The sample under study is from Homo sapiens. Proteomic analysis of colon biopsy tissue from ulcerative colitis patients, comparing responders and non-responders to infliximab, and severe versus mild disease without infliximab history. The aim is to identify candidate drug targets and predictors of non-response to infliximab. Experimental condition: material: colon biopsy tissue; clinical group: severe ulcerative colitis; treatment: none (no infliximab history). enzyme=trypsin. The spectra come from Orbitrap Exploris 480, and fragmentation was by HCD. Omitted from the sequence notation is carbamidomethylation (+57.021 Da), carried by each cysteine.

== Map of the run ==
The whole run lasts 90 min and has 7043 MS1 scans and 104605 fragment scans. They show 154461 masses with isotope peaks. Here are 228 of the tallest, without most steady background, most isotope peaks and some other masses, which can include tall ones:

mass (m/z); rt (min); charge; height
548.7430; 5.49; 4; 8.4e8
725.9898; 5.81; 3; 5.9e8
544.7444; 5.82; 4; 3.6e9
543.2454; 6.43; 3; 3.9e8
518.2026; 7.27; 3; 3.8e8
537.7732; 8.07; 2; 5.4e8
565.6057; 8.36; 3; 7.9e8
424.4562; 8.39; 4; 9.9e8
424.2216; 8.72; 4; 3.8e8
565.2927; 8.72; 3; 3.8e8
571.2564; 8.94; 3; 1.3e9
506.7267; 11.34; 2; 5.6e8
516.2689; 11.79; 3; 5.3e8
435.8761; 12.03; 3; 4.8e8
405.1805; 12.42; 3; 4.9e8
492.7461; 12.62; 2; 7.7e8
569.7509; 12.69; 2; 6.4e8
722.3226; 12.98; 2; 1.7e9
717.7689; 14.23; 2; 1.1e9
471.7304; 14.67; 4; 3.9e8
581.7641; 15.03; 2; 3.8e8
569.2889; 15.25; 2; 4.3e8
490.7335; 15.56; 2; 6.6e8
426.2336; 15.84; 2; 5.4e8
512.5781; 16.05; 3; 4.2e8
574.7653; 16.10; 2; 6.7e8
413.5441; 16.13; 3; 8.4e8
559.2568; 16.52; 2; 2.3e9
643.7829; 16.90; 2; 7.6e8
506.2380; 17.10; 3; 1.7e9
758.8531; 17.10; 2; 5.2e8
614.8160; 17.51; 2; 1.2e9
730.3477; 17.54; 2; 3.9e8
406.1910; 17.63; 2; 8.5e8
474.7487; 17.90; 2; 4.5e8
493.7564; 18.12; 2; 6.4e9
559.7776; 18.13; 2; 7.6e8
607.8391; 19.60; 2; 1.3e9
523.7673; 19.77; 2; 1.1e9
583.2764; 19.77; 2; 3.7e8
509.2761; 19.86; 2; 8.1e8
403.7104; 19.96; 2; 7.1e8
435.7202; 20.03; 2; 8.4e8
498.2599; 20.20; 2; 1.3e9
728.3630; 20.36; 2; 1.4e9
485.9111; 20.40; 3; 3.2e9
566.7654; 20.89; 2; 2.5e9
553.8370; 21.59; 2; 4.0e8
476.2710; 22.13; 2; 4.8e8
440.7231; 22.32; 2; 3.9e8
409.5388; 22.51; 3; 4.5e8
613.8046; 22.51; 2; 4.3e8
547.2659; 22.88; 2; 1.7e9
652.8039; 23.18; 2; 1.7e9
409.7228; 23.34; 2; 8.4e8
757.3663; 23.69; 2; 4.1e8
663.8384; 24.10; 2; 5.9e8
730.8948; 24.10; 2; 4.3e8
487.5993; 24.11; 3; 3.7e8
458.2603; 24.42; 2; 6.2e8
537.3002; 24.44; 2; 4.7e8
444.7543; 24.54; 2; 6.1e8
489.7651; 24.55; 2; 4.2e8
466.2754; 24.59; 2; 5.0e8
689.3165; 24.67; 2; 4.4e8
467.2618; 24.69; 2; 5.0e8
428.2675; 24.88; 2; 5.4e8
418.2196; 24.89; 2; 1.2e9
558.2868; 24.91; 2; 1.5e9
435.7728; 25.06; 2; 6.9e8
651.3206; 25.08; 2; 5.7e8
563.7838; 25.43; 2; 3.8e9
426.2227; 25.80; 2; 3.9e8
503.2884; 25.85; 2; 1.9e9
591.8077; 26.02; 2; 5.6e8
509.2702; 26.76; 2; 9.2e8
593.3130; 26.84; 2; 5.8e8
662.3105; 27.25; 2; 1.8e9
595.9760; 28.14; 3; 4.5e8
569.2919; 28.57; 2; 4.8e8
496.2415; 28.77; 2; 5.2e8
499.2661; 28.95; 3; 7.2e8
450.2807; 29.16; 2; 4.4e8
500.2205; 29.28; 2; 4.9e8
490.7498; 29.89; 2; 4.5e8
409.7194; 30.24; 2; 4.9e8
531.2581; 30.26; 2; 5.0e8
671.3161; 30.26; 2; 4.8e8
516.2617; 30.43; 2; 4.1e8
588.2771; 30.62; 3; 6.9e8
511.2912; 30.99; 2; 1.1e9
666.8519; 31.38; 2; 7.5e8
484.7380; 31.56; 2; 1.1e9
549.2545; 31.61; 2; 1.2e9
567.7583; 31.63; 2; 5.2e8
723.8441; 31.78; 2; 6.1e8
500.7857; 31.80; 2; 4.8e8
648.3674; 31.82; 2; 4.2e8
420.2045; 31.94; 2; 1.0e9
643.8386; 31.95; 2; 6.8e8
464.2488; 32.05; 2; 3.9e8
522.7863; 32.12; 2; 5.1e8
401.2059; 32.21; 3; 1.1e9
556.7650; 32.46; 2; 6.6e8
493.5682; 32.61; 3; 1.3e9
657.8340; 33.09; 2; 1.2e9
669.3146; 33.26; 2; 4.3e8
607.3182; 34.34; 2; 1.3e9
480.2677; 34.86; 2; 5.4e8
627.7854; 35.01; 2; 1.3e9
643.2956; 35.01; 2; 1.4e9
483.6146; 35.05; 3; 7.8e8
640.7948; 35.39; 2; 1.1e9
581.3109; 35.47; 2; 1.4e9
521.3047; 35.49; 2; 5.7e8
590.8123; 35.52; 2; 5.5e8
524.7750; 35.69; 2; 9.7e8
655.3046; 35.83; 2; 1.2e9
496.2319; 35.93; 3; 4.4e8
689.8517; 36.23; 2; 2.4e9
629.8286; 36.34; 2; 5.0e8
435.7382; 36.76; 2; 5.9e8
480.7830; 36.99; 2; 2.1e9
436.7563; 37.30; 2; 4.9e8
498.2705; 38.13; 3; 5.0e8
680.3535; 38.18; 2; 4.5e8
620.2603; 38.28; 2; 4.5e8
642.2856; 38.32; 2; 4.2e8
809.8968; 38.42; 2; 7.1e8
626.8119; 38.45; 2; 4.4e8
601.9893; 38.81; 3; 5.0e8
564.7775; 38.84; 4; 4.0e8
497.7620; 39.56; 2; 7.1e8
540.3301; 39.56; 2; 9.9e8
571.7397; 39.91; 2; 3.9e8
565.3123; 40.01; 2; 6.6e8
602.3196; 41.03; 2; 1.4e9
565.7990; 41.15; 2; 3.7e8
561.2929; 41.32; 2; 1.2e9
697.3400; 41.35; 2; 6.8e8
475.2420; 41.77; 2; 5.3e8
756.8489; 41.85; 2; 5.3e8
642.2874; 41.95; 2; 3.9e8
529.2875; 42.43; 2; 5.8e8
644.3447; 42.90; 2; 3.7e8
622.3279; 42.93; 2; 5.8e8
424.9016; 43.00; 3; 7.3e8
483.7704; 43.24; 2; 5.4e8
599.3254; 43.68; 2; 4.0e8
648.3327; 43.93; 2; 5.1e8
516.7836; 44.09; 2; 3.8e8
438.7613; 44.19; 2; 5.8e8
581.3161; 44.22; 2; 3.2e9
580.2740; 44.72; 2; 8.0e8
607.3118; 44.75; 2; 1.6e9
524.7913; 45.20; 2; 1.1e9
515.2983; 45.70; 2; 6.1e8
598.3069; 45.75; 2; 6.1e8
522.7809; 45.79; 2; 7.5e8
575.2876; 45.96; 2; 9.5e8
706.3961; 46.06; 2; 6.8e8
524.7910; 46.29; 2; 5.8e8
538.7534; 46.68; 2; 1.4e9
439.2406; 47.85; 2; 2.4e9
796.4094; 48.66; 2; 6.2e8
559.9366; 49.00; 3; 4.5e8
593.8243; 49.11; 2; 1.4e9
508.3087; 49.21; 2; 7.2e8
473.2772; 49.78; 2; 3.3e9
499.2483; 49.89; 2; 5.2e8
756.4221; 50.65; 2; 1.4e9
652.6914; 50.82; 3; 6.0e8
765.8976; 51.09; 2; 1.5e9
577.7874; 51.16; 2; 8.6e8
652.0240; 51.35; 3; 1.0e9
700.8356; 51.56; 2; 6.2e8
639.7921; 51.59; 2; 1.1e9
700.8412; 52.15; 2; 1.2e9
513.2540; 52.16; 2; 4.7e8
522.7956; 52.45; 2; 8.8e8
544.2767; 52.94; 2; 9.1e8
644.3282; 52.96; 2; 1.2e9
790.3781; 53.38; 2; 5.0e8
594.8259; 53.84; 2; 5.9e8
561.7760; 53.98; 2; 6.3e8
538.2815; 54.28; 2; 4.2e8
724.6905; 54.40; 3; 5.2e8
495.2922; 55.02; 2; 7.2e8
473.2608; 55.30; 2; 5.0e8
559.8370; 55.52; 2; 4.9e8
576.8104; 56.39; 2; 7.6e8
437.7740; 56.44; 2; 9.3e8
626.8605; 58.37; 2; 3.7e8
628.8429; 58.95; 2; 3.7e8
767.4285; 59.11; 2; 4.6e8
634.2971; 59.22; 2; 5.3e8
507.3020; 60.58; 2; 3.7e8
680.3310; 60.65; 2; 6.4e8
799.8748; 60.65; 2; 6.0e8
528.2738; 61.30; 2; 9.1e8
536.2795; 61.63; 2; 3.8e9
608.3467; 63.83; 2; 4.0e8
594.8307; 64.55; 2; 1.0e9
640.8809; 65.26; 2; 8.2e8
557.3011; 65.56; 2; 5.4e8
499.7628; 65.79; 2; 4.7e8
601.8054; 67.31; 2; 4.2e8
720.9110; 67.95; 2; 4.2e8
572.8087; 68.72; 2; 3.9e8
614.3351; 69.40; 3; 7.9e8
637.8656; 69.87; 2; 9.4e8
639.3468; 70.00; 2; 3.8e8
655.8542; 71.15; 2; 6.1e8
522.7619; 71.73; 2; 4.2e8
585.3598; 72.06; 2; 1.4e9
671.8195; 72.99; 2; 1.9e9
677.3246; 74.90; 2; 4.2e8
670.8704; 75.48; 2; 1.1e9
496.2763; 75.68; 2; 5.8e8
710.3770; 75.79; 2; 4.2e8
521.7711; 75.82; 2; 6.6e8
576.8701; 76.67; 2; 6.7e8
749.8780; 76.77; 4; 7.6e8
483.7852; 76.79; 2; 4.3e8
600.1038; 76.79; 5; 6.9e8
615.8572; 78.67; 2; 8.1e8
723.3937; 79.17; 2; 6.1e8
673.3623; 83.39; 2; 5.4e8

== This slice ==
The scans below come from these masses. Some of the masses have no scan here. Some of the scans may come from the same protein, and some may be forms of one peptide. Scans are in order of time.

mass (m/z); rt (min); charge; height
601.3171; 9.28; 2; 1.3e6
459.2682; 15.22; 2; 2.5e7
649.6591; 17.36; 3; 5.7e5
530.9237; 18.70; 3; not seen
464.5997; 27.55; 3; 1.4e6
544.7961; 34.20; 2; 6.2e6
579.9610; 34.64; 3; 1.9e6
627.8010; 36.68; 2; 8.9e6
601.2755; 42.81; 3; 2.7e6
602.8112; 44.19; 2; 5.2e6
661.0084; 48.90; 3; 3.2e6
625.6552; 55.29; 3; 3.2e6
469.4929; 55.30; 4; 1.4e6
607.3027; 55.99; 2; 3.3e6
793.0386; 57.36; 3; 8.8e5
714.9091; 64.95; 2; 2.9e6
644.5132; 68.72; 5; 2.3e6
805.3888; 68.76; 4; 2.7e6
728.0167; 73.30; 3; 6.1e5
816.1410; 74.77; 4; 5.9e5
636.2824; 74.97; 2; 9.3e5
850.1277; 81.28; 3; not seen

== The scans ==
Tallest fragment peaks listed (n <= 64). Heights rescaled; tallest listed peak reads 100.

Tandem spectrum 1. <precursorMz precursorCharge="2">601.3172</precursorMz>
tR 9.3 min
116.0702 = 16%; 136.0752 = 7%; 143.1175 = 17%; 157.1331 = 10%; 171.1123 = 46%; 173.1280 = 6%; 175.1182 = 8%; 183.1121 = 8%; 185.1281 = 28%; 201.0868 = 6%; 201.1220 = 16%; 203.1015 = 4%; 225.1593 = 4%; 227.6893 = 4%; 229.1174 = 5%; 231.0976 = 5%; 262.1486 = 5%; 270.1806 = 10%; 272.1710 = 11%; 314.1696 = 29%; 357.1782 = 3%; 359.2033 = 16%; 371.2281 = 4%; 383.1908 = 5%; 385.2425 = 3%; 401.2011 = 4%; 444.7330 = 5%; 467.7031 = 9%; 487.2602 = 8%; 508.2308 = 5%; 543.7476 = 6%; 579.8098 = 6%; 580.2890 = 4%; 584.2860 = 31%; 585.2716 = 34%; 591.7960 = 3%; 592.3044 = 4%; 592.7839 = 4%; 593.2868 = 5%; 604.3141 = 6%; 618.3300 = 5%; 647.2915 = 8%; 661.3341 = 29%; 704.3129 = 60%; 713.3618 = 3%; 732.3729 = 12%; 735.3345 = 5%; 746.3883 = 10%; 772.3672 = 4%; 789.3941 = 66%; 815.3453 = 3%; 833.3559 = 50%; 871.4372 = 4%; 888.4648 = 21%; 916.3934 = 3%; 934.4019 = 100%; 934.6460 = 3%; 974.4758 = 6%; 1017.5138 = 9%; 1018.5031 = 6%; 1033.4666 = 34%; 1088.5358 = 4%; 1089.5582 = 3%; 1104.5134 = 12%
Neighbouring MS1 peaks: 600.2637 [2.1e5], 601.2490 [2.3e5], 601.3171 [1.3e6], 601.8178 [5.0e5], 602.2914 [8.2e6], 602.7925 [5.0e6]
Matched peaks:
mz,ion
175.1182,y1 +R
262.1486,y2 +S
604.3141,y5 +GNK[+43.0058]
661.3341,y6 +G
732.3729,y7 +A
789.3941,y8 +G
888.4648,y9 +V
444.7330,y9²⁺
1017.5138,y10 +E
1088.5358,y11 +A
185.1281,b2 +IA
314.1696,b3 +E
772.3672,y8-NH3
871.4372,y9-NH3
157.1331,a2
592.3044,precursor-H2O²⁺
357.1782,internal AEVG
Rank 1: IAEVGAGGNK[+43.0058]SR, leaning, 75%

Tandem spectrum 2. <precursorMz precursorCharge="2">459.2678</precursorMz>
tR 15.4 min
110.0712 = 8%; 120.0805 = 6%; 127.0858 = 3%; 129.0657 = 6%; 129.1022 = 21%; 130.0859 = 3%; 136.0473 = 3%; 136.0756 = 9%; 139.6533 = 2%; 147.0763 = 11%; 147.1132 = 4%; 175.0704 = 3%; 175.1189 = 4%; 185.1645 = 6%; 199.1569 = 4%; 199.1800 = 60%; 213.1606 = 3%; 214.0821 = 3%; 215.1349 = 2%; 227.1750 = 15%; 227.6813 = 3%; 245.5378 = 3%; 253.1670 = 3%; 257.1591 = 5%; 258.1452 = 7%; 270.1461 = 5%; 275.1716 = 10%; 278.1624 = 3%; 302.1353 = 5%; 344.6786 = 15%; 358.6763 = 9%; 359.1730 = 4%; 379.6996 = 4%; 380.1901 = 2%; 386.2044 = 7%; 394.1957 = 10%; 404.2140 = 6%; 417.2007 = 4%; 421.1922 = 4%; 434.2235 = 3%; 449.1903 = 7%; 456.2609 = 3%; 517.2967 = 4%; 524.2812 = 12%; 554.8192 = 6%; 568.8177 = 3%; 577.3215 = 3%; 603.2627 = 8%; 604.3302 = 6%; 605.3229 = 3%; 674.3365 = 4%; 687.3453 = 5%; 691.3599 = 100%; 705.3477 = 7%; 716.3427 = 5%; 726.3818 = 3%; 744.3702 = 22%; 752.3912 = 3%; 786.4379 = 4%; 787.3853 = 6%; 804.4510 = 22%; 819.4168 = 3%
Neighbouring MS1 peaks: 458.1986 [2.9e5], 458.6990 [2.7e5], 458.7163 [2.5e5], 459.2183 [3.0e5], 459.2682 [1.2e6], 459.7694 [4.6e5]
Matched peaks:
mz,ion
147.1132,y1 +K
275.1716,y2 +Q
404.2140,y3 +E
517.2967,y4 +I
604.3302,y5 +S
691.3599,y6 +S
804.4510,y7 +I
227.1750,b2 +II
129.1022,y1-H2O
130.0859,y1-NH3
257.1591,y2-H2O
258.1452,y2-NH3
386.2044,y3-H2O
674.3365,y6-NH3
786.4379,y7-H2O
199.1800,a2
147.0763,internal SS-CO
175.0704,internal SS
417.2007,internal SSIE
Rank 1: IISSIEQK, confident, 99%

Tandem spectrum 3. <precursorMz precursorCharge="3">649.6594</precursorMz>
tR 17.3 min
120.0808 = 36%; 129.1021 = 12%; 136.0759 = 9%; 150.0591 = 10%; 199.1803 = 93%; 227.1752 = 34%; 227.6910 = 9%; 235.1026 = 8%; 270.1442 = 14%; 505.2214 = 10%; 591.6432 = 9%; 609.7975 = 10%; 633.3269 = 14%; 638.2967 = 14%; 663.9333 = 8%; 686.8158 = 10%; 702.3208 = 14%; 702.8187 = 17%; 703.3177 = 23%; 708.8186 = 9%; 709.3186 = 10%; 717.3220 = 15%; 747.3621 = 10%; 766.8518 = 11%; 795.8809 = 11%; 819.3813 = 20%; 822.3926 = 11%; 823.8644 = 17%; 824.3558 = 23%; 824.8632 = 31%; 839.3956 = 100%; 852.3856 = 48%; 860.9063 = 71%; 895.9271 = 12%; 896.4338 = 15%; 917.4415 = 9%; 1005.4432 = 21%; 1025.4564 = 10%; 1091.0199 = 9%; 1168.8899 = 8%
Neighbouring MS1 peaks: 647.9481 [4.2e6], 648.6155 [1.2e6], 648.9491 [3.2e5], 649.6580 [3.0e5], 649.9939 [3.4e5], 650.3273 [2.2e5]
Matched peaks:
mz,ion
505.2214,y5
633.3269,y6 +K
747.3621,y7 +N
1005.4432,y9 +EE
717.3220,y12²⁺ +EQK[+43.0058]
860.9063,y15²⁺ +SSI
917.4415,y16²⁺ +I
227.1752,b2 +II
129.1021,y1-H2O
708.8186,y12-NH3²⁺
852.3856,y15-NH3²⁺
199.1803,a2
709.3186,y12-NH3²⁺ M+1
Rank 1: IISSIEQK[+43.0058]EENKGGEDK, doubtful, 35%

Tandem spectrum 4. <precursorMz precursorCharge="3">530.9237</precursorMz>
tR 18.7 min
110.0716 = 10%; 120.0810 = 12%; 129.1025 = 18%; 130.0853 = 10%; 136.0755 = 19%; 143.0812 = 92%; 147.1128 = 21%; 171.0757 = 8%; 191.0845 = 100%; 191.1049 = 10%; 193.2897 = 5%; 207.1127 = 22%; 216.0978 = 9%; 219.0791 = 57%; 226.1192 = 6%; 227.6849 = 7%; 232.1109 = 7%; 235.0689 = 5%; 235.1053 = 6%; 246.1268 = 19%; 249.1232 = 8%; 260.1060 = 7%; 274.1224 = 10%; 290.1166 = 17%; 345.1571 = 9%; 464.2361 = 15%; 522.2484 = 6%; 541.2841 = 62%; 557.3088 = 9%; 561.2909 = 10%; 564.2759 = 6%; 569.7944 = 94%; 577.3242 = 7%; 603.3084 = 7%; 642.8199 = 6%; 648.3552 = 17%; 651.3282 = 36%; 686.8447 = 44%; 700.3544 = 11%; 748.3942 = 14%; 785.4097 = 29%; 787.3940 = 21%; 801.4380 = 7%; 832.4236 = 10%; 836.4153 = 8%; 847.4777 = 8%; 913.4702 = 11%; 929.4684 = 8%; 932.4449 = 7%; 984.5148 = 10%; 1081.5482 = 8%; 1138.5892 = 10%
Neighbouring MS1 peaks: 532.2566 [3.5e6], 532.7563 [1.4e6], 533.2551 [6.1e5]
Matched peaks:
mz,ion
147.1128,y1 +K
464.2361,y4 +STE
577.3242,y5 +I
648.3552,y6 +A
785.4097,y7 +H
913.4702,y8 +Q
984.5148,y9 +A
1081.5482,y10 +P
541.2841,y10²⁺
1138.5892,y11 +G
569.7944,y11²⁺
651.3282,y12²⁺ +Y
686.8447,y13²⁺ +A
219.0791,b2 +SM
290.1166,b3 +A
564.2759,b11²⁺
129.1025,y1-H2O
130.0853,y1-NH3
561.2909,y11-NH3²⁺
642.8199,y12-NH3²⁺
191.0845,a2
207.1127,internal AY-CO
226.1192,internal GPA
235.1053,internal AY
110.0716,Imm-H
136.0755,Imm-Y
Rank 1: SMAYGPAQHAISTEK, confident, 99%

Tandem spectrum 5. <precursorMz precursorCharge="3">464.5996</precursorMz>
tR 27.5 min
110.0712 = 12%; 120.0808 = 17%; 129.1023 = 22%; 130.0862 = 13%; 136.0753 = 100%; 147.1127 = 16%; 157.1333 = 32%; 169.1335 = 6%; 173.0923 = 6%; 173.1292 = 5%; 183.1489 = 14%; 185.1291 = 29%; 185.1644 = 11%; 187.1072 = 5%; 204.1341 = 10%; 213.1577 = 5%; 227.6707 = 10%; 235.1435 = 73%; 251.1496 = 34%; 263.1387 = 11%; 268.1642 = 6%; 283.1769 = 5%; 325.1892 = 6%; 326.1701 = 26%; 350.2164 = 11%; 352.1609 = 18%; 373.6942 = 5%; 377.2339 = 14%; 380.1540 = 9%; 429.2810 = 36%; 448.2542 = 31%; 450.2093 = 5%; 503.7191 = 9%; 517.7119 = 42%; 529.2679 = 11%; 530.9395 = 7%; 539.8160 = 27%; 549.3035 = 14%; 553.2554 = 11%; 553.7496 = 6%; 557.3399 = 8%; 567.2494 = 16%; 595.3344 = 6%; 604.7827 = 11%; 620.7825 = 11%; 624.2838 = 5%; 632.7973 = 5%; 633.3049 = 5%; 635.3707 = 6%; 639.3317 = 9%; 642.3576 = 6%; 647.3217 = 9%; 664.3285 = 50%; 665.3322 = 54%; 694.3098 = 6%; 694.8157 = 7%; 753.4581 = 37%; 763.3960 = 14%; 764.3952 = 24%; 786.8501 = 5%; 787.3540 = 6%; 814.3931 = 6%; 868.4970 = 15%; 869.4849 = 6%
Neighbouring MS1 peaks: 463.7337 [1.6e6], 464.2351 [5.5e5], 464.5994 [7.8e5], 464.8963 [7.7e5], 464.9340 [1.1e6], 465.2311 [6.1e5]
Matched peaks:
mz,ion
147.1127,y1 +K
429.2810,y4 +PGK
557.3399,y5 +Q
753.4581,y7 +PV
377.2339,y7²⁺
539.8160,y10²⁺ +PLD
185.1291,b2 +LA
639.3317,b6
129.1023,y1-H2O
130.0862,y1-NH3
595.3344,y11-H2O²⁺
157.1333,a2
283.1769,internal PGK
325.1892,internal PVQ
326.1701,internal PLD
Rank 1: LAEPLDPVQPGKK, confident, 99%

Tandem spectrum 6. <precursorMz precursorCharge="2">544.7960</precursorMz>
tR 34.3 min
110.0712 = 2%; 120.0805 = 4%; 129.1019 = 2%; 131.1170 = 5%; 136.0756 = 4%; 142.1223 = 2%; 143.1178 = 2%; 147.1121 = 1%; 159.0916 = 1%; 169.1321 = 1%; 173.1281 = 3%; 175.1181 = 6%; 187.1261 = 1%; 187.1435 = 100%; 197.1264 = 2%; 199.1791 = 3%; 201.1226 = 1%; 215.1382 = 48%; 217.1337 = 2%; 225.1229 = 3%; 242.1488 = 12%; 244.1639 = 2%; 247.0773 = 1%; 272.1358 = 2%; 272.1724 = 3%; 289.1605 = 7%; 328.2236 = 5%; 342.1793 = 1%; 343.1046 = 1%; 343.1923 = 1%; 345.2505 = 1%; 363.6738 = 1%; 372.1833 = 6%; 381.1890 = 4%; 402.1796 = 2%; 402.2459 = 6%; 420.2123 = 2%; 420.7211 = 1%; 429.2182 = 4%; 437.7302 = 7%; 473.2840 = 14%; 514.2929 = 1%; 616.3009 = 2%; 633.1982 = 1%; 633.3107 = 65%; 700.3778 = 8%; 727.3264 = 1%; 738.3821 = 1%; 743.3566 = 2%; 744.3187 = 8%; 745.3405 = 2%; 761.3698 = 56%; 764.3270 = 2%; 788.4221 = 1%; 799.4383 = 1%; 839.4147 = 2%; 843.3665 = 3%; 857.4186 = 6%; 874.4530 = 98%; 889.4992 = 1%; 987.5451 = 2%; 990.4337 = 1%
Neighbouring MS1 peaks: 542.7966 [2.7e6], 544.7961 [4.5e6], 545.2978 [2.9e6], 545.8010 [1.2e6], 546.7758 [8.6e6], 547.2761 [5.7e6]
Matched peaks:
mz,ion
175.1181,y1 +R
289.1605,y2 +N
402.2459,y3 +L
473.2840,y4 +A
633.3107,y5 +C
761.3698,y6 +Q
381.1890,y6²⁺
874.4530,y7 +L
437.7302,y7²⁺
987.5451,y8 +I
215.1382,b2 +TI
328.2236,b3 +L
272.1358,y2-NH3
857.4186,y7-NH3
429.2182,y7-NH3²⁺
197.1264,b2-H2O
187.1435,a2
242.1488,internal LQ
402.1796,internal LQC
Rank 1: TILQCALNR, confident, 99%

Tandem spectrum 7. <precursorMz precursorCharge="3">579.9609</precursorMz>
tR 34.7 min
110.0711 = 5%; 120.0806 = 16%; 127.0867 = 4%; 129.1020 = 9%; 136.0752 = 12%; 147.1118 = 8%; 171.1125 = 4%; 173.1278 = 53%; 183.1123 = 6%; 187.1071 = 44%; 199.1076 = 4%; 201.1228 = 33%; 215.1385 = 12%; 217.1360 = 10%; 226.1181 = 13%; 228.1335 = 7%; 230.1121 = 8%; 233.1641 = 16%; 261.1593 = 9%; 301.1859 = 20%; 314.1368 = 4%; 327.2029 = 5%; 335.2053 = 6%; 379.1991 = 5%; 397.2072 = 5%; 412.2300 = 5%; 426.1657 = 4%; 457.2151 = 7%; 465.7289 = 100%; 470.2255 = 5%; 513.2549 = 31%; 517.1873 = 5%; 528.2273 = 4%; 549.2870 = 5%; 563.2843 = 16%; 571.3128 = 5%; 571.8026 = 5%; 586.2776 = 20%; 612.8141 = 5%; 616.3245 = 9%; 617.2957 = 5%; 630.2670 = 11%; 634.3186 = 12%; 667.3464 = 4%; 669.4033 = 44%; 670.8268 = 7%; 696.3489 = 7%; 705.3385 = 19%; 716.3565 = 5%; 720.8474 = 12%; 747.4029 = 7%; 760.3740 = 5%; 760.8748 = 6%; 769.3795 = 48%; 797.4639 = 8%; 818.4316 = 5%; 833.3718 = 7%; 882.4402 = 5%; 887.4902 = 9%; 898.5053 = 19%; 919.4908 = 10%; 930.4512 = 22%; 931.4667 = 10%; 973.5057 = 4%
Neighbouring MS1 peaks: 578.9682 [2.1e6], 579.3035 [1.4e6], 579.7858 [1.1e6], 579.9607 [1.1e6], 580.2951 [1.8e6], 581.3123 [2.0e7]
Matched peaks:
mz,ion
147.1118,y1 +K
412.2300,y3 +HQ
549.2870,y4 +H
696.3489,y5 +F
882.4402,y6 +W
563.2843,y8²⁺ +DK
612.8141,y9²⁺ +V
720.8474,y11²⁺ +TD
769.3795,y12²⁺ +P
201.1228,b2 +TV
129.1020,y1-H2O
760.3740,y12-H2O²⁺
760.8748,y12-NH3²⁺
183.1123,b2-H2O
513.2549,b9-NH3²⁺
173.1278,a2
528.2273,internal PTDVD
110.0711,Imm-H
120.0806,Imm-F
Rank 1: TVPTDVDKWFHHQK, confident, 99%

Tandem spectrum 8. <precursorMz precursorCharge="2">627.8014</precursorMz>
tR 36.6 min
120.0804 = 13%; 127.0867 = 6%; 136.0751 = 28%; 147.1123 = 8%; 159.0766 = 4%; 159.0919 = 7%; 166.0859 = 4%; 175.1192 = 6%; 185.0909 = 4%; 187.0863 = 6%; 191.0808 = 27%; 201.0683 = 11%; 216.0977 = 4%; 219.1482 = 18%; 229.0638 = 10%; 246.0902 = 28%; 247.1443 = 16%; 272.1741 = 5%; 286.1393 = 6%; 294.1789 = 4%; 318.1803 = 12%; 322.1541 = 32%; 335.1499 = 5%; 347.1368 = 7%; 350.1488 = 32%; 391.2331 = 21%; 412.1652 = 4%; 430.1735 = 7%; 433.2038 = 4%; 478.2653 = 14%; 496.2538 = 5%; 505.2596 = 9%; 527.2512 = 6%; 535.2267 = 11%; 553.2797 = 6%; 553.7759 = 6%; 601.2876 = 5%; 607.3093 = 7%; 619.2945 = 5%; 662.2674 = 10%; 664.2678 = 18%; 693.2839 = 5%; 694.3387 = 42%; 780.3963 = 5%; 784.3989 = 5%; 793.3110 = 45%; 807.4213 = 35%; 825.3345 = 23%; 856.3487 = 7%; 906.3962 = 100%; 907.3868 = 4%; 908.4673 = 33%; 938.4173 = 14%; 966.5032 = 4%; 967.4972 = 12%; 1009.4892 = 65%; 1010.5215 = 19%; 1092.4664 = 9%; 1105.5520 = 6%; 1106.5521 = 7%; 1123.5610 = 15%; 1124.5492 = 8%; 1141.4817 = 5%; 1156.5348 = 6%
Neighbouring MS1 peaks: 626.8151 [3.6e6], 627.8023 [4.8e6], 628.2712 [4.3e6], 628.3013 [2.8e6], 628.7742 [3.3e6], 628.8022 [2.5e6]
Matched peaks:
mz,ion
147.1123,y1 +K
294.1789,y2 +F
391.2331,y3 +P
478.2653,y4 +S
607.3093,y5 +E
694.3387,y6 +S
807.4213,y7 +L
908.4673,y8 +T
505.2596,y9²⁺ +T
1123.5610,y10 +N
246.0902,b2 +MN
347.1368,b3 +T
496.2538,y9-H2O²⁺
1105.5520,y10-H2O
553.2797,y10-H2O²⁺
553.7759,y10-NH3²⁺
229.0638,b2-NH3
430.1735,b4-H2O
619.2945,precursor-NH3²⁺
120.0804,Imm-F
1106.5521,y10-H2O M+1
Rank 1: MNTTLSESPFK, confident, 99%

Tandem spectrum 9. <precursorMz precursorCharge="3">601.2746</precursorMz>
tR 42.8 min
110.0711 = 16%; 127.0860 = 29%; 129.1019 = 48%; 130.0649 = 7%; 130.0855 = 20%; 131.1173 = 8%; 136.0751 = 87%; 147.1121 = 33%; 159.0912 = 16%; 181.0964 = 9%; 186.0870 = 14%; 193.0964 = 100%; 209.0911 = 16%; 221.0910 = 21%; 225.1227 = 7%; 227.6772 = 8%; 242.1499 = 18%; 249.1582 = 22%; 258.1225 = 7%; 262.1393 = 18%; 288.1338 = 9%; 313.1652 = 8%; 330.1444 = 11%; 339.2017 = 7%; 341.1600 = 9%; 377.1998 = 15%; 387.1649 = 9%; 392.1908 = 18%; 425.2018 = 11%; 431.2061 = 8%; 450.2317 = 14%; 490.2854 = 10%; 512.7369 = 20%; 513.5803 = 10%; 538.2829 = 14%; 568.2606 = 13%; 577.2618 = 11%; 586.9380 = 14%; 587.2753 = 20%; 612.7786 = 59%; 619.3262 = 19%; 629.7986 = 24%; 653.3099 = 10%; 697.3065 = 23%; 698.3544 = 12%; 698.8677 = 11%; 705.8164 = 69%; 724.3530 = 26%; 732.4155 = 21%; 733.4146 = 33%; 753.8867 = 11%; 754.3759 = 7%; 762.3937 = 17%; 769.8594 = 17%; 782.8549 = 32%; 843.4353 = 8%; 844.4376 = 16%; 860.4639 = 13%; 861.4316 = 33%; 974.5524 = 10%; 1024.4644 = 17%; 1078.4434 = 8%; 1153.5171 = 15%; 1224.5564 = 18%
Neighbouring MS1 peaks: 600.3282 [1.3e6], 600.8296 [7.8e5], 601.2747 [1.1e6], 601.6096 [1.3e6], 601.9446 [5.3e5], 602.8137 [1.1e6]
Matched peaks:
mz,ion
147.1121,y1 +K
262.1393,y2 +D
425.2018,y3 +Y
538.2829,y4 +I
653.3099,y5 +D
724.3530,y6 +A
431.2061,y7²⁺ +H
1024.4644,y8 +Y
512.7369,y8²⁺
1153.5171,y9 +E
577.2618,y9²⁺
1224.5564,y10 +A
612.7786,y10²⁺
705.8164,y11²⁺ +W
221.0910,b2 +GY
392.1908,b3 +K[+43.0058]
129.1019,y1-H2O
130.0855,y1-NH3
568.2606,y9-H2O²⁺
697.3065,y11-NH3²⁺
782.8549,y12-NH3²⁺
193.0964,a2
258.1225,internal WA
387.1649,internal WAE
110.0711,Imm-H
136.0751,Imm-Y
159.0912,Imm-W
Rank 1: GYK[+43.0058]WAEYHADIYDK, fairly confident, 90%

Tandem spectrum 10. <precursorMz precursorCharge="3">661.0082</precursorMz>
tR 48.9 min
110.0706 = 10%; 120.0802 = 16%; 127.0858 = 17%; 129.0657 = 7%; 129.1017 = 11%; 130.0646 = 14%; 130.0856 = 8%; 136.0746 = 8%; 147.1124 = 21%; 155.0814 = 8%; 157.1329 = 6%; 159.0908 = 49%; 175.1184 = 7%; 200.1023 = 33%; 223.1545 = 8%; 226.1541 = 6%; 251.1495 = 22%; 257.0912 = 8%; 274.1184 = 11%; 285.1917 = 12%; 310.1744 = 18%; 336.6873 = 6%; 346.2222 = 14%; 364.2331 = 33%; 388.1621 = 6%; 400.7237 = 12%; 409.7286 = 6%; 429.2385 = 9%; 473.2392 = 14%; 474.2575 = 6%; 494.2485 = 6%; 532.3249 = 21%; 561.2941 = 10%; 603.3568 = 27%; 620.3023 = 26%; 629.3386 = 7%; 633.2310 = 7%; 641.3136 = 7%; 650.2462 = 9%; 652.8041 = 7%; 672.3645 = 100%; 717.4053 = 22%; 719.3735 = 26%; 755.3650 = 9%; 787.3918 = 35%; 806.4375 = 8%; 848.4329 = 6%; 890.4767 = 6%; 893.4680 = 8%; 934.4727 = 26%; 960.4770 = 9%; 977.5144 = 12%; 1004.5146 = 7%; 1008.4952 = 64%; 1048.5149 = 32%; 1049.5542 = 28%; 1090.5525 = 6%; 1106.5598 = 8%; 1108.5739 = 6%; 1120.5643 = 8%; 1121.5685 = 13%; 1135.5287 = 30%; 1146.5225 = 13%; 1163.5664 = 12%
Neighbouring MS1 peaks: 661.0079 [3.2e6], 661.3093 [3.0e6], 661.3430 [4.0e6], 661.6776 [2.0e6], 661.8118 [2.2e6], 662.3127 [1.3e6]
Matched peaks:
mz,ion
147.1124,y1 +K
310.1744,y2 +Y
473.2392,y3 +Y
620.3023,y4 +F
719.3735,y5 +V
890.4767,y6 +K[+43.0058]
977.5144,y7 +S
1106.5598,y8 +E
1163.5664,y9 +G
251.1495,b2 +HL
364.2331,b3 +I
532.3249,b5 +PA
603.3568,b6 +A
717.4053,b7 +N
409.7286,b8²⁺ +T
1004.5146,b10 +GE
129.1017,y1-H2O
130.0856,y1-NH3
960.4770,y7-NH3
346.2222,b3-H2O
400.7237,b8-H2O²⁺
429.2385,b9-H2O²⁺
494.2485,b10-NH3²⁺
672.3645,b13-H2O²⁺
223.1545,a2
110.0706,Imm-H
120.0802,Imm-F
136.0746,Imm-Y
Rank 1: HLIPAANTGESK[+43.0058]VFYYK, fairly confident, 90%

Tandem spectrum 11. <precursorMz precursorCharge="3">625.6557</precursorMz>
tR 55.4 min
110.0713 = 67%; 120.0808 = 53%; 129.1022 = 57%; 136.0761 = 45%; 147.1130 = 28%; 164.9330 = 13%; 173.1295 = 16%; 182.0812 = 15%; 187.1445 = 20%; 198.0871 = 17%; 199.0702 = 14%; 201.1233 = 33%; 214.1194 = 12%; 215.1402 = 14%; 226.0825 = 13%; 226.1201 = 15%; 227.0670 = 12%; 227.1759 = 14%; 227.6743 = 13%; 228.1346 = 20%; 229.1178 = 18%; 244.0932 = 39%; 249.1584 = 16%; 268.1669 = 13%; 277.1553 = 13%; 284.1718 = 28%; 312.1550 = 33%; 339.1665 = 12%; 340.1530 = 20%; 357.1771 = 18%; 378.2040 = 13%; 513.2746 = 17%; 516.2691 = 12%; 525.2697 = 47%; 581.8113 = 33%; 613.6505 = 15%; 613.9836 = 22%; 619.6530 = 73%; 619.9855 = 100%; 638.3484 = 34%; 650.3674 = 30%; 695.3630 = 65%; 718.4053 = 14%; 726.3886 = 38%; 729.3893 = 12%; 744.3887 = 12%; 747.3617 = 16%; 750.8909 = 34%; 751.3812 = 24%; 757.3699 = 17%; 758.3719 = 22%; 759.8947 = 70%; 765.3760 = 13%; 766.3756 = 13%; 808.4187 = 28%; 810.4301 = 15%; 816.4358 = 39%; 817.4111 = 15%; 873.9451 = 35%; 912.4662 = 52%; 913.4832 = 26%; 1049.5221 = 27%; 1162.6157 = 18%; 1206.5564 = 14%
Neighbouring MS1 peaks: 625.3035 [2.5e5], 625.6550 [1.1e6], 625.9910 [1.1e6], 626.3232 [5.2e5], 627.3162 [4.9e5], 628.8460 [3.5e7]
Matched peaks:
mz,ion
147.1130,y1 +K
284.1718,y2 +H
513.2746,y4 +TQ
726.3886,y6 +NV
912.4662,y7 +W
1049.5221,y8 +H
525.2697,y8²⁺
1162.6157,y9 +L
581.8113,y9²⁺
638.3484,y10²⁺ +I
695.3630,y11²⁺ +N
759.8947,y12²⁺ +E
816.4358,y13²⁺ +I
873.9451,y14²⁺ +D
244.0932,b2 +QD
357.1771,b3 +I
129.1022,y1-H2O
516.2691,y8-H2O²⁺
750.8909,y12-H2O²⁺
751.3812,y12-NH3²⁺
226.0825,b2-H2O
227.0670,b2-NH3
339.1665,b3-H2O
340.1530,b3-NH3
808.4187,b7-H2O
619.6530,precursor-H2O³⁺
619.9855,precursor-NH3³⁺
173.1295,internal VT-CO
201.1233,internal VT
214.1194,internal NV
227.1759,internal IL
228.1346,internal NI
229.1178,internal DI
110.0713,Imm-H
Rank 1: QDIENILHWNVTQHK, confident, 99%

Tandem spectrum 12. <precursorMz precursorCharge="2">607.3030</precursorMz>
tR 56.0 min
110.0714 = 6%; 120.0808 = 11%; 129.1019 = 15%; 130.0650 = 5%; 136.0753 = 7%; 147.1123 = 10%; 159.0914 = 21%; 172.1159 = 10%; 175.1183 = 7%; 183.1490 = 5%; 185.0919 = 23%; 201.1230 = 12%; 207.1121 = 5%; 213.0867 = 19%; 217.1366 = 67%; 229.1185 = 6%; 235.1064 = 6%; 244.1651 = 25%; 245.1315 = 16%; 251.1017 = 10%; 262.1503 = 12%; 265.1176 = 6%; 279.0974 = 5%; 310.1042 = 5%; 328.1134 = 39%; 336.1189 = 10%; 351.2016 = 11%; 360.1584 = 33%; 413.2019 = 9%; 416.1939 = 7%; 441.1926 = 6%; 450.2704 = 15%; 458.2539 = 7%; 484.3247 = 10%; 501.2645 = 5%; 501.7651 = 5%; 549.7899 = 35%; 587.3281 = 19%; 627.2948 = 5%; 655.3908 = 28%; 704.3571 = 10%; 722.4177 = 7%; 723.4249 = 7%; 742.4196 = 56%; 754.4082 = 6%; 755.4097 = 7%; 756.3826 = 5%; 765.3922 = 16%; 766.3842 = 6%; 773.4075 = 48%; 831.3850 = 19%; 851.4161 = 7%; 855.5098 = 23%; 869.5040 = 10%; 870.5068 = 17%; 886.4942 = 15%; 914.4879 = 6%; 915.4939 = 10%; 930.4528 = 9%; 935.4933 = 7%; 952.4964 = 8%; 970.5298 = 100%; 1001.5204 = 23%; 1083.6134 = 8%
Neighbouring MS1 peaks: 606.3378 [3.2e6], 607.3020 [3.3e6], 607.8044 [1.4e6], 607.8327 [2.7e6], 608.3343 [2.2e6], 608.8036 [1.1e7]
Matched peaks:
mz,ion
147.1123,y1 +K
351.2016,y3 +GF
450.2704,y4 +V
587.3281,y5 +H
773.4075,y6 +W
886.4942,y7 +I
1001.5204,y8 +D
501.2645,y8²⁺
549.7899,y9²⁺ +P
213.0867,b2 +DP
328.1134,b3 +D
441.1926,b4 +I
129.1019,y1-H2O
756.3826,y6-NH3
310.1042,b3-H2O
185.0919,a2
413.2019,a4
110.0714,Imm-H
120.0808,Imm-F
159.0914,Imm-W
501.7651,y8²⁺ M+1
Rank 1: DPDIWHVGFK, confident, 99%
Looks chimeric with: MIDLSGNPVLR [z=2] - y1 175.1183, b2 245.1315, b3 360.1584, y4 484.3247, y6 655.3908, y7 742.4196, y9 970.5298, y10 1083.6134

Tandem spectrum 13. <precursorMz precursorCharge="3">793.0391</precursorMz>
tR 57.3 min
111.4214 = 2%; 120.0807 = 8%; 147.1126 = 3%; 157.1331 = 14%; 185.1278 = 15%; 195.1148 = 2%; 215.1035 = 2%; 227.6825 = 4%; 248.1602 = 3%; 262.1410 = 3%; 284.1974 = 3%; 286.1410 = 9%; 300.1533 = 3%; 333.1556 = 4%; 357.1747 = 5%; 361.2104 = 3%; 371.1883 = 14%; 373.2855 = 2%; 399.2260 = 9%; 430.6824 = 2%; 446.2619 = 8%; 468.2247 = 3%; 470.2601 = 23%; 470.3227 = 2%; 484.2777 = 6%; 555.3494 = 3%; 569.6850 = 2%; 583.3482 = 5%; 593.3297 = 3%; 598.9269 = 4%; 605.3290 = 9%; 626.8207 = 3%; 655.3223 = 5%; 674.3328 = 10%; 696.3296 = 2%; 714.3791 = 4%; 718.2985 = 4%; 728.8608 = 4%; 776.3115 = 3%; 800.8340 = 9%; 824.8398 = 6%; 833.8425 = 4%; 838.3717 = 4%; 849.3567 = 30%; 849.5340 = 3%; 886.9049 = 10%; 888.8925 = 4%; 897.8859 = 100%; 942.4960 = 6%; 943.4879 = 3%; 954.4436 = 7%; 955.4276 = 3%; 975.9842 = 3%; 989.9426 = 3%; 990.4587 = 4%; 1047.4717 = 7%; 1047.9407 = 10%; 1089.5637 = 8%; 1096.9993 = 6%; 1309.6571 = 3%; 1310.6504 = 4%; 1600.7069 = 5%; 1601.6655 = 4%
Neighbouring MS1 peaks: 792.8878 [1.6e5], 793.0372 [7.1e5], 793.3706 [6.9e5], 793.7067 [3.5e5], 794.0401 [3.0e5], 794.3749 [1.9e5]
Matched peaks:
mz,ion
147.1126,y1 +K
262.1410,y2 +D
361.2104,y3 +V
674.3328,y6 +PTD
800.8340,y14²⁺
849.3567,y15²⁺ +P
897.8859,y16²⁺ +P
954.4436,y17²⁺ +L
989.9426,y18²⁺ +A
1047.4717,y19²⁺ +D
1096.9993,y20²⁺ +V
185.1278,b2 +AI
284.1974,b3 +V
399.2260,b4 +D
470.2601,b5 +A
583.3482,b6 +L
888.8925,y16-H2O²⁺
157.1331,a2
555.3494,a6
195.1148,internal PP
215.1035,internal VD
286.1410,internal VDA
300.1533,internal DAL
Rank 1: AIVDALPPPCESACTVPTDVDK and a sodium ion in place of a proton (+21.982 Da), position not fixed by the fragments, fairly confident, 90%

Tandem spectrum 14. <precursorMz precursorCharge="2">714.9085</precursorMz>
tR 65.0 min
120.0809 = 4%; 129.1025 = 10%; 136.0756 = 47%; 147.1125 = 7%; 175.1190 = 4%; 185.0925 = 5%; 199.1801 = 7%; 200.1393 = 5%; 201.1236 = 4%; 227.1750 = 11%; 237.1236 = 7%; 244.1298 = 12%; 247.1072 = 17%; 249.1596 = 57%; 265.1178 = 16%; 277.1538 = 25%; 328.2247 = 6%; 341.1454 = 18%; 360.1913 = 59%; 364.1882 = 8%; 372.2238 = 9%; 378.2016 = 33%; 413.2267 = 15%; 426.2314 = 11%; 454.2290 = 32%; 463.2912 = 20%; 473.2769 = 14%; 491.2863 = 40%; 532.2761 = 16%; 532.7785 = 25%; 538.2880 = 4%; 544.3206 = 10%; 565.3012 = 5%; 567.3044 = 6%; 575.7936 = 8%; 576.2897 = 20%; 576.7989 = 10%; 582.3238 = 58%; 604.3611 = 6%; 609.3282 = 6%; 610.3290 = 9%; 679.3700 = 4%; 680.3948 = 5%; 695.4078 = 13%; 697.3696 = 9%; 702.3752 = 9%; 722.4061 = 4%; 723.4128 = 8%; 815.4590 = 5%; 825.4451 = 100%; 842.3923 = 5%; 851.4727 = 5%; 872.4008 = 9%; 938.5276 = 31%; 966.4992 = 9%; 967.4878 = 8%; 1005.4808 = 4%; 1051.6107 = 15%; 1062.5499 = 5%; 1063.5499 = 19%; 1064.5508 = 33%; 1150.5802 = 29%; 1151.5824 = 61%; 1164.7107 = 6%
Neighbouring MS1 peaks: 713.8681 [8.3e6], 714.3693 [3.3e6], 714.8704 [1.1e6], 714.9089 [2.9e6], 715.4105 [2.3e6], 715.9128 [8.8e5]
Matched peaks:
mz,ion
244.1298,y2 +PQ
372.2238,y3 +K
825.4451,y7
413.2267,y7²⁺
938.5276,y8 +I
1051.6107,y9 +I
265.1178,b2 +YT
378.2016,b3 +I
491.2863,b4 +I
582.3238,y5-NH3
247.1072,b2-H2O
360.1913,b3-H2O
473.2769,b4-H2O
237.1236,a2
463.2912,a4
199.1801,internal II-CO
227.1750,internal II
328.2247,internal TII
341.1454,internal PEN
454.2290,internal IPEN
136.0756,Imm-Y
Rank 1: YTIIIPENLKPQ, confident, 99%

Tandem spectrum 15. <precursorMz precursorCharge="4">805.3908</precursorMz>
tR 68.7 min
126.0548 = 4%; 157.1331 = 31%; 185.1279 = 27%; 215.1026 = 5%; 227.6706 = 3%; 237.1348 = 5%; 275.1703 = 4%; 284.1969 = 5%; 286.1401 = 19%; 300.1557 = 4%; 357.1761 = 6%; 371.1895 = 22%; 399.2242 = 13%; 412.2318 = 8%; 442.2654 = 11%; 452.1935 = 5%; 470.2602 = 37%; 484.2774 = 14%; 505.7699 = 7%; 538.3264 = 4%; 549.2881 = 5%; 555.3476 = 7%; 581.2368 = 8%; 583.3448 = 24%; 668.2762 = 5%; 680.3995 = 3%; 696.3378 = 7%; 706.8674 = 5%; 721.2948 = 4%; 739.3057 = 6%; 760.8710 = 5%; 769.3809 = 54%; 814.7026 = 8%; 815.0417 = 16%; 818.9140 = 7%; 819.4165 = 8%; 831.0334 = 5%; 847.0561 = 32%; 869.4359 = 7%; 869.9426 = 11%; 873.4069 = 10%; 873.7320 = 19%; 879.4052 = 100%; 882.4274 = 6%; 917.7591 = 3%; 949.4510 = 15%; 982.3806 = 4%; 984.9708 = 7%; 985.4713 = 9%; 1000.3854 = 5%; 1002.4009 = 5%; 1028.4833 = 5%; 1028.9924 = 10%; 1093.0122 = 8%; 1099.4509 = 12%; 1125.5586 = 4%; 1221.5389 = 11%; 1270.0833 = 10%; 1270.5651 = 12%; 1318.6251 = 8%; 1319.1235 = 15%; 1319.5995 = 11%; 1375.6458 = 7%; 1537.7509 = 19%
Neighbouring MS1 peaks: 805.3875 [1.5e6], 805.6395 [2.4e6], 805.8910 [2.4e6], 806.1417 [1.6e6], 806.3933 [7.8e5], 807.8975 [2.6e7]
Compared with scan 7, the neutral mass is about 1480.67 Da heavier. Shared peaks include that scan's y3, y4, y6 and y12²⁺.
Matched peaks:
mz,ion
275.1703,y2 +QK
412.2318,y3 +H
549.2881,y4 +H
882.4274,y6 +WF
505.7699,y7²⁺ +K
1125.5586,y8 +D
1537.7509,y12
769.3809,y12²⁺
818.9140,y13²⁺ +V
869.4359,y14²⁺ +T
949.4510,y15²⁺ +C
984.9708,y16²⁺ +A
1028.4833,y17²⁺ +S
1093.0122,y18²⁺ +E
1221.5389,y20²⁺ +PC
814.7026,y20³⁺
1270.0833,y21²⁺ +P
847.0561,y21³⁺
879.4052,y22³⁺ +P
185.1279,b2 +AI
284.1969,b3 +V
399.2242,b4 +D
470.2602,b5 +A
583.3448,b6 +L
680.3995,b7 +P
760.8710,y12-NH3²⁺
157.1331,a2
442.2654,a5
555.3476,a6
215.1026,internal VD
286.1401,internal VDA
300.1557,internal DAL
452.1935,internal PPPC
581.2368,internal PPPCE
815.0417,y20³⁺ M+1
819.4165,y13²⁺ M+1
869.9426,y14²⁺ M+1
985.4713,y16²⁺ M+1
1028.9924,y17²⁺ M+1
Rank 1: AIVDALPPPCESACTVPTDVDKWFHHQK, confident, 99%

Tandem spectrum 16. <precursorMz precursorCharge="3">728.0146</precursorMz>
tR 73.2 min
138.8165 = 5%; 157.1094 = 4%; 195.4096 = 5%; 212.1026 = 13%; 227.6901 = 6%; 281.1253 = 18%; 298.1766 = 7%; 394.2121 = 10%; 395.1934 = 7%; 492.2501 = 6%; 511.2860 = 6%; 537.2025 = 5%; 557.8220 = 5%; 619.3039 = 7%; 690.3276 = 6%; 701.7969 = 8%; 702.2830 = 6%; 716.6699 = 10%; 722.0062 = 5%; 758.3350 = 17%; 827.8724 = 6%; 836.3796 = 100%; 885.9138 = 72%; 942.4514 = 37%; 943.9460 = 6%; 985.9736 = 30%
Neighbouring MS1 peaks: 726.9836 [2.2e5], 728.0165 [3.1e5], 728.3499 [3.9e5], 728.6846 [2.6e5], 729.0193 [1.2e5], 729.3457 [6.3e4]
Matched peaks:
mz,ion
701.7969,y12²⁺
758.3350,y13²⁺ +L
836.3796,y15²⁺ +GV
885.9138,y16²⁺ +V
942.4514,y17²⁺ +I
985.9736,y18²⁺ +S
212.1026,b2 +NP
511.2860,b5 +SIV
157.1094,y1-H2O
827.8724,y15-NH3²⁺
281.1253,b3-H2O
394.2121,b4-H2O
395.1934,b4-NH3
722.0062,precursor-H2O³⁺
298.1766,internal PSI
Rank 1: NPSIVGVLCTDSQGLNLGCR with a sodium ion in place of a proton (+21.982 Da); the site is not settled, tentative, 40%

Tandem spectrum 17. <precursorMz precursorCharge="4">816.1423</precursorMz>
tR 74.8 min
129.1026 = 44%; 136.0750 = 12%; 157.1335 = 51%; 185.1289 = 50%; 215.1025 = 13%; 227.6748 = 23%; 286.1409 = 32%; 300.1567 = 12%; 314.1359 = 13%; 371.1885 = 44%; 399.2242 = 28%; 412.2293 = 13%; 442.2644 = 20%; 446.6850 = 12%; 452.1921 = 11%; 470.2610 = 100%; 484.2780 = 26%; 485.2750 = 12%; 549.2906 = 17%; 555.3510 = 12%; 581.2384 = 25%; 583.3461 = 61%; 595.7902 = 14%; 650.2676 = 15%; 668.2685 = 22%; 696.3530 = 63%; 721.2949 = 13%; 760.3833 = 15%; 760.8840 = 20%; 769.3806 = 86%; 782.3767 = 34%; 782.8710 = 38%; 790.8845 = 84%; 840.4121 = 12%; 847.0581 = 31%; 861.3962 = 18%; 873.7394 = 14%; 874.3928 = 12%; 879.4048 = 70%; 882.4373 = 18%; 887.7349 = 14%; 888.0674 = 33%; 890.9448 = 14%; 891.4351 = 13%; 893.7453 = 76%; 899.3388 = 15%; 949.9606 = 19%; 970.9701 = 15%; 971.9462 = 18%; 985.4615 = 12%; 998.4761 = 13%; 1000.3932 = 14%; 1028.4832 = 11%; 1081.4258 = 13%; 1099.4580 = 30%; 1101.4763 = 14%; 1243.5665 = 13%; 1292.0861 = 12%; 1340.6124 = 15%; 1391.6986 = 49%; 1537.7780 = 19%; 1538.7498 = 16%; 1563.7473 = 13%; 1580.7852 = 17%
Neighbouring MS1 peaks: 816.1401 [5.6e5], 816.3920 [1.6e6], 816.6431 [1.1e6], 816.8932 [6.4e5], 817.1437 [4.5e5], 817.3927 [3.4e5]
Matched peaks:
mz,ion
412.2293,y3 +HQK
549.2906,y4 +H
696.3530,y5 +F
882.4373,y6 +W
790.8845,y12²⁺
840.4121,y13²⁺ +V
890.9448,y14²⁺ +T
861.3962,y21³⁺
893.7453,y22³⁺ +P
185.1289,b2 +AI
399.2242,b4 +VD
470.2610,b5 +A
583.3461,b6 +L
129.1026,y1-H2O
1563.7473,y12-NH3
782.3767,y12-NH3²⁺
157.1335,a2
442.2644,a5
555.3510,a6
215.1025,internal VD
286.1409,internal VDA
300.1567,internal DAL
314.1359,internal PTD
581.2384,internal PPPCE
668.2685,internal PPPCES
Rank 1: AIVDALPPPCESACTVPTDVDK[+43.0058]WFHHQK, doubtful, 35%

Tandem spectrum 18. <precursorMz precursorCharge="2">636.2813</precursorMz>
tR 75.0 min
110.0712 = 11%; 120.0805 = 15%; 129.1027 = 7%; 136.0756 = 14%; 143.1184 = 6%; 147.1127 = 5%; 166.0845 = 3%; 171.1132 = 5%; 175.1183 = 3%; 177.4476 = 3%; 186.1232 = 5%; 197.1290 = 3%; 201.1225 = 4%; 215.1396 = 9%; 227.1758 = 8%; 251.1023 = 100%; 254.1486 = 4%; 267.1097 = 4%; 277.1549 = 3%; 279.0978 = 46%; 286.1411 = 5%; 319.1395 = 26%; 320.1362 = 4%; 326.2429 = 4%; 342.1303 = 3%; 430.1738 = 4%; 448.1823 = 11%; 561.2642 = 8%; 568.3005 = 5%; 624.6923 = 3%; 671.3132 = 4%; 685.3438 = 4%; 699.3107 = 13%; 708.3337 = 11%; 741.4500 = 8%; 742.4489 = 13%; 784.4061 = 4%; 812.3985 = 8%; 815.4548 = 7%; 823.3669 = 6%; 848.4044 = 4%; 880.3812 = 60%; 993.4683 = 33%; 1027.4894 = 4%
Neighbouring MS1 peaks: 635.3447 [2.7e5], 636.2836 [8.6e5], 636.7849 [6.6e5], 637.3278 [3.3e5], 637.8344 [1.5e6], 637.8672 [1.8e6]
Matched peaks:
mz,ion
319.1395,y2 +HY
448.1823,y3 +E
561.2642,y4 +I
708.3337,y5 +F
823.3669,y6 +D
880.3812,y7 +G
993.4683,y8 +L
279.0978,b2 +DY
430.1738,y3-H2O
251.1023,a2
143.1184,internal LG-CO
171.1132,internal LG
267.1097,internal EH
277.1549,internal YL
286.1411,internal LGD
110.0712,Imm-H
120.0805,Imm-F
136.0756,Imm-Y
Rank 1: DYLGDFIEHY, confident, 99%

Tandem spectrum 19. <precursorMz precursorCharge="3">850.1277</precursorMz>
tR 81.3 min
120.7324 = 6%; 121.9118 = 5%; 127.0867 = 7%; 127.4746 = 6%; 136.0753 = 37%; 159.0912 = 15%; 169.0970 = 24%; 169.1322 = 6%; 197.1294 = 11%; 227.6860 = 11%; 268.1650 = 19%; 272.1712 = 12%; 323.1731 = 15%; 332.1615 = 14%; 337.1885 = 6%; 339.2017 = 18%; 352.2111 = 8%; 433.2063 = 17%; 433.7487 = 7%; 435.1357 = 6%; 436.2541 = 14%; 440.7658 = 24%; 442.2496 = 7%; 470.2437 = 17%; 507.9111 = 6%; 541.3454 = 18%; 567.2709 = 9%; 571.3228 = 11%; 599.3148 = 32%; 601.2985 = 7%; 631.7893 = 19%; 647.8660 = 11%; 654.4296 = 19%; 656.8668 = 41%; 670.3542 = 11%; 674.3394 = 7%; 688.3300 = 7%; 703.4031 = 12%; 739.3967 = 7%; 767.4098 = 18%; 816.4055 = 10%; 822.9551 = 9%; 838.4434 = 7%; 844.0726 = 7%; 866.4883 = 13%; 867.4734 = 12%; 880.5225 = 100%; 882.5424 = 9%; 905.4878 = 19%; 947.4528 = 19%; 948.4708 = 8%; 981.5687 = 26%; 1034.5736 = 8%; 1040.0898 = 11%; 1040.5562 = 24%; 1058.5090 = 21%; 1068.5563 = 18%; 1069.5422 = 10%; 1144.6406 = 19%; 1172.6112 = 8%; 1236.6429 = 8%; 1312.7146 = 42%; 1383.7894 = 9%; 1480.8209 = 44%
Matched peaks:
mz,ion
272.1712,y2 +PR
541.3454,y5 +GLV
654.4296,y6 +L
880.5225,y8 +PE
440.7658,y8²⁺
981.5687,y9 +T
1144.6406,y10 +Y
1312.7146,y12 +PA
656.8668,y12²⁺
1480.8209,y14 +PA
470.2437,b5
905.4878,b10
1068.5563,b11 +Y
1236.6429,b13 +PA
647.8660,y12-H2O²⁺
442.2496,a5
1040.5562,a11
169.0970,internal AP
169.1322,internal PV-CO
197.1294,internal PV
268.1650,internal PVA
323.1731,internal APGP
332.1615,internal YPA
337.1885,internal PAPA
339.2017,internal GPAL
433.2063,internal PAYT
436.2541,internal PGPAL
599.3148,internal PGPALY
601.2985,internal PAPAYT
136.0753,Imm-Y
Rank 1: AMPVAPGPALYPAPAYTPELGLVPR, fairly confident, 90%

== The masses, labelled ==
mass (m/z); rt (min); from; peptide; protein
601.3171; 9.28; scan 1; IAEVGAGGNK[+43.0058]SR (uncertain); PURA, if the peptide is right
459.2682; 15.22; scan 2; IISSIEQK; YWHAE
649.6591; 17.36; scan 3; IISSIEQK[+43.0058]EENKGGEDK (only a guess); YWHAE, if the peptide is right
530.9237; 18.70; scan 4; SMAYGPAQHAISTEK; PHPT1
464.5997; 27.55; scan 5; LAEPLDPVQPGKK; ACO1
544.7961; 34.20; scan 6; TILQCALNR; ANXA7
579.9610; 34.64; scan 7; TVPTDVDKWFHHQK; PPA1
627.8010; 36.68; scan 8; MNTTLSESPFK; PPA1
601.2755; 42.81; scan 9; GYK[+43.0058]WAEYHADIYDK; PHPT1
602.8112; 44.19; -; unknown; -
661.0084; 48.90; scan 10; HLIPAANTGESK[+43.0058]VFYYK; YWHAE
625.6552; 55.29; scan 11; QDIENILHWNVTQHK; ACO1
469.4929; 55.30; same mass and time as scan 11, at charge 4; QDIENILHWNVTQHK; ACO1
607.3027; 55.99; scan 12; DPDIWHVGFK; FTO
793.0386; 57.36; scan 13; AIVDALPPPCESACTVPTDVDK plus a sodium ion in place of a proton (+21.982 Da), site not determined; PPA1
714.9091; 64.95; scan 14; YTIIIPENLKPQ; ACO1
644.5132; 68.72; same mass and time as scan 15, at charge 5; AIVDALPPPCESACTVPTDVDKWFHHQK; PPA1
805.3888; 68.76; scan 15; AIVDALPPPCESACTVPTDVDKWFHHQK; PPA1
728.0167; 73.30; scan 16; NPSIVGVLCTDSQGLNLGCR with a sodium ion in place of a proton (+21.982 Da); the site is not settled (only a guess); LAMTOR5, if the peptide is right
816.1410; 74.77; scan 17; AIVDALPPPCESACTVPTDVDK[+43.0058]WFHHQK (only a guess); PPA1, if the peptide is right
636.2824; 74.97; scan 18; DYLGDFIEHY; PURA
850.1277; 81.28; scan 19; AMPVAPGPALYPAPAYTPELGLVPR; PTPN23

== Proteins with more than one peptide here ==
- Scans 2 and 10: 2 peptides of 14-3-3 protein epsilon (YWHAE, P62258). These scans cover residues 62-69 and 107-123 of its 255 residues. Scan 3 may belong here too.
- Scans 4 and 9: 2 peptides of 14 kDa phosphohistidine phosphatase (PHPT1, Q9NRX4). These scans cover residues 46-59 and 94-108 of its 125 residues.
- Scans 5, 11 and 14: 3 peptides of Cytoplasmic aconitate hydratase (ACO1, P21399). These scans cover residues 8-20, 58-72 and 835-846 of its 889 residues.
- Scans 7, 8, 13 and 15: 4 peptides of Inorganic pyrophosphatase (PPA1, Q15181). These scans cover residues 243-253 and 261-288 of its 289 residues. Scan 17 may belong here too.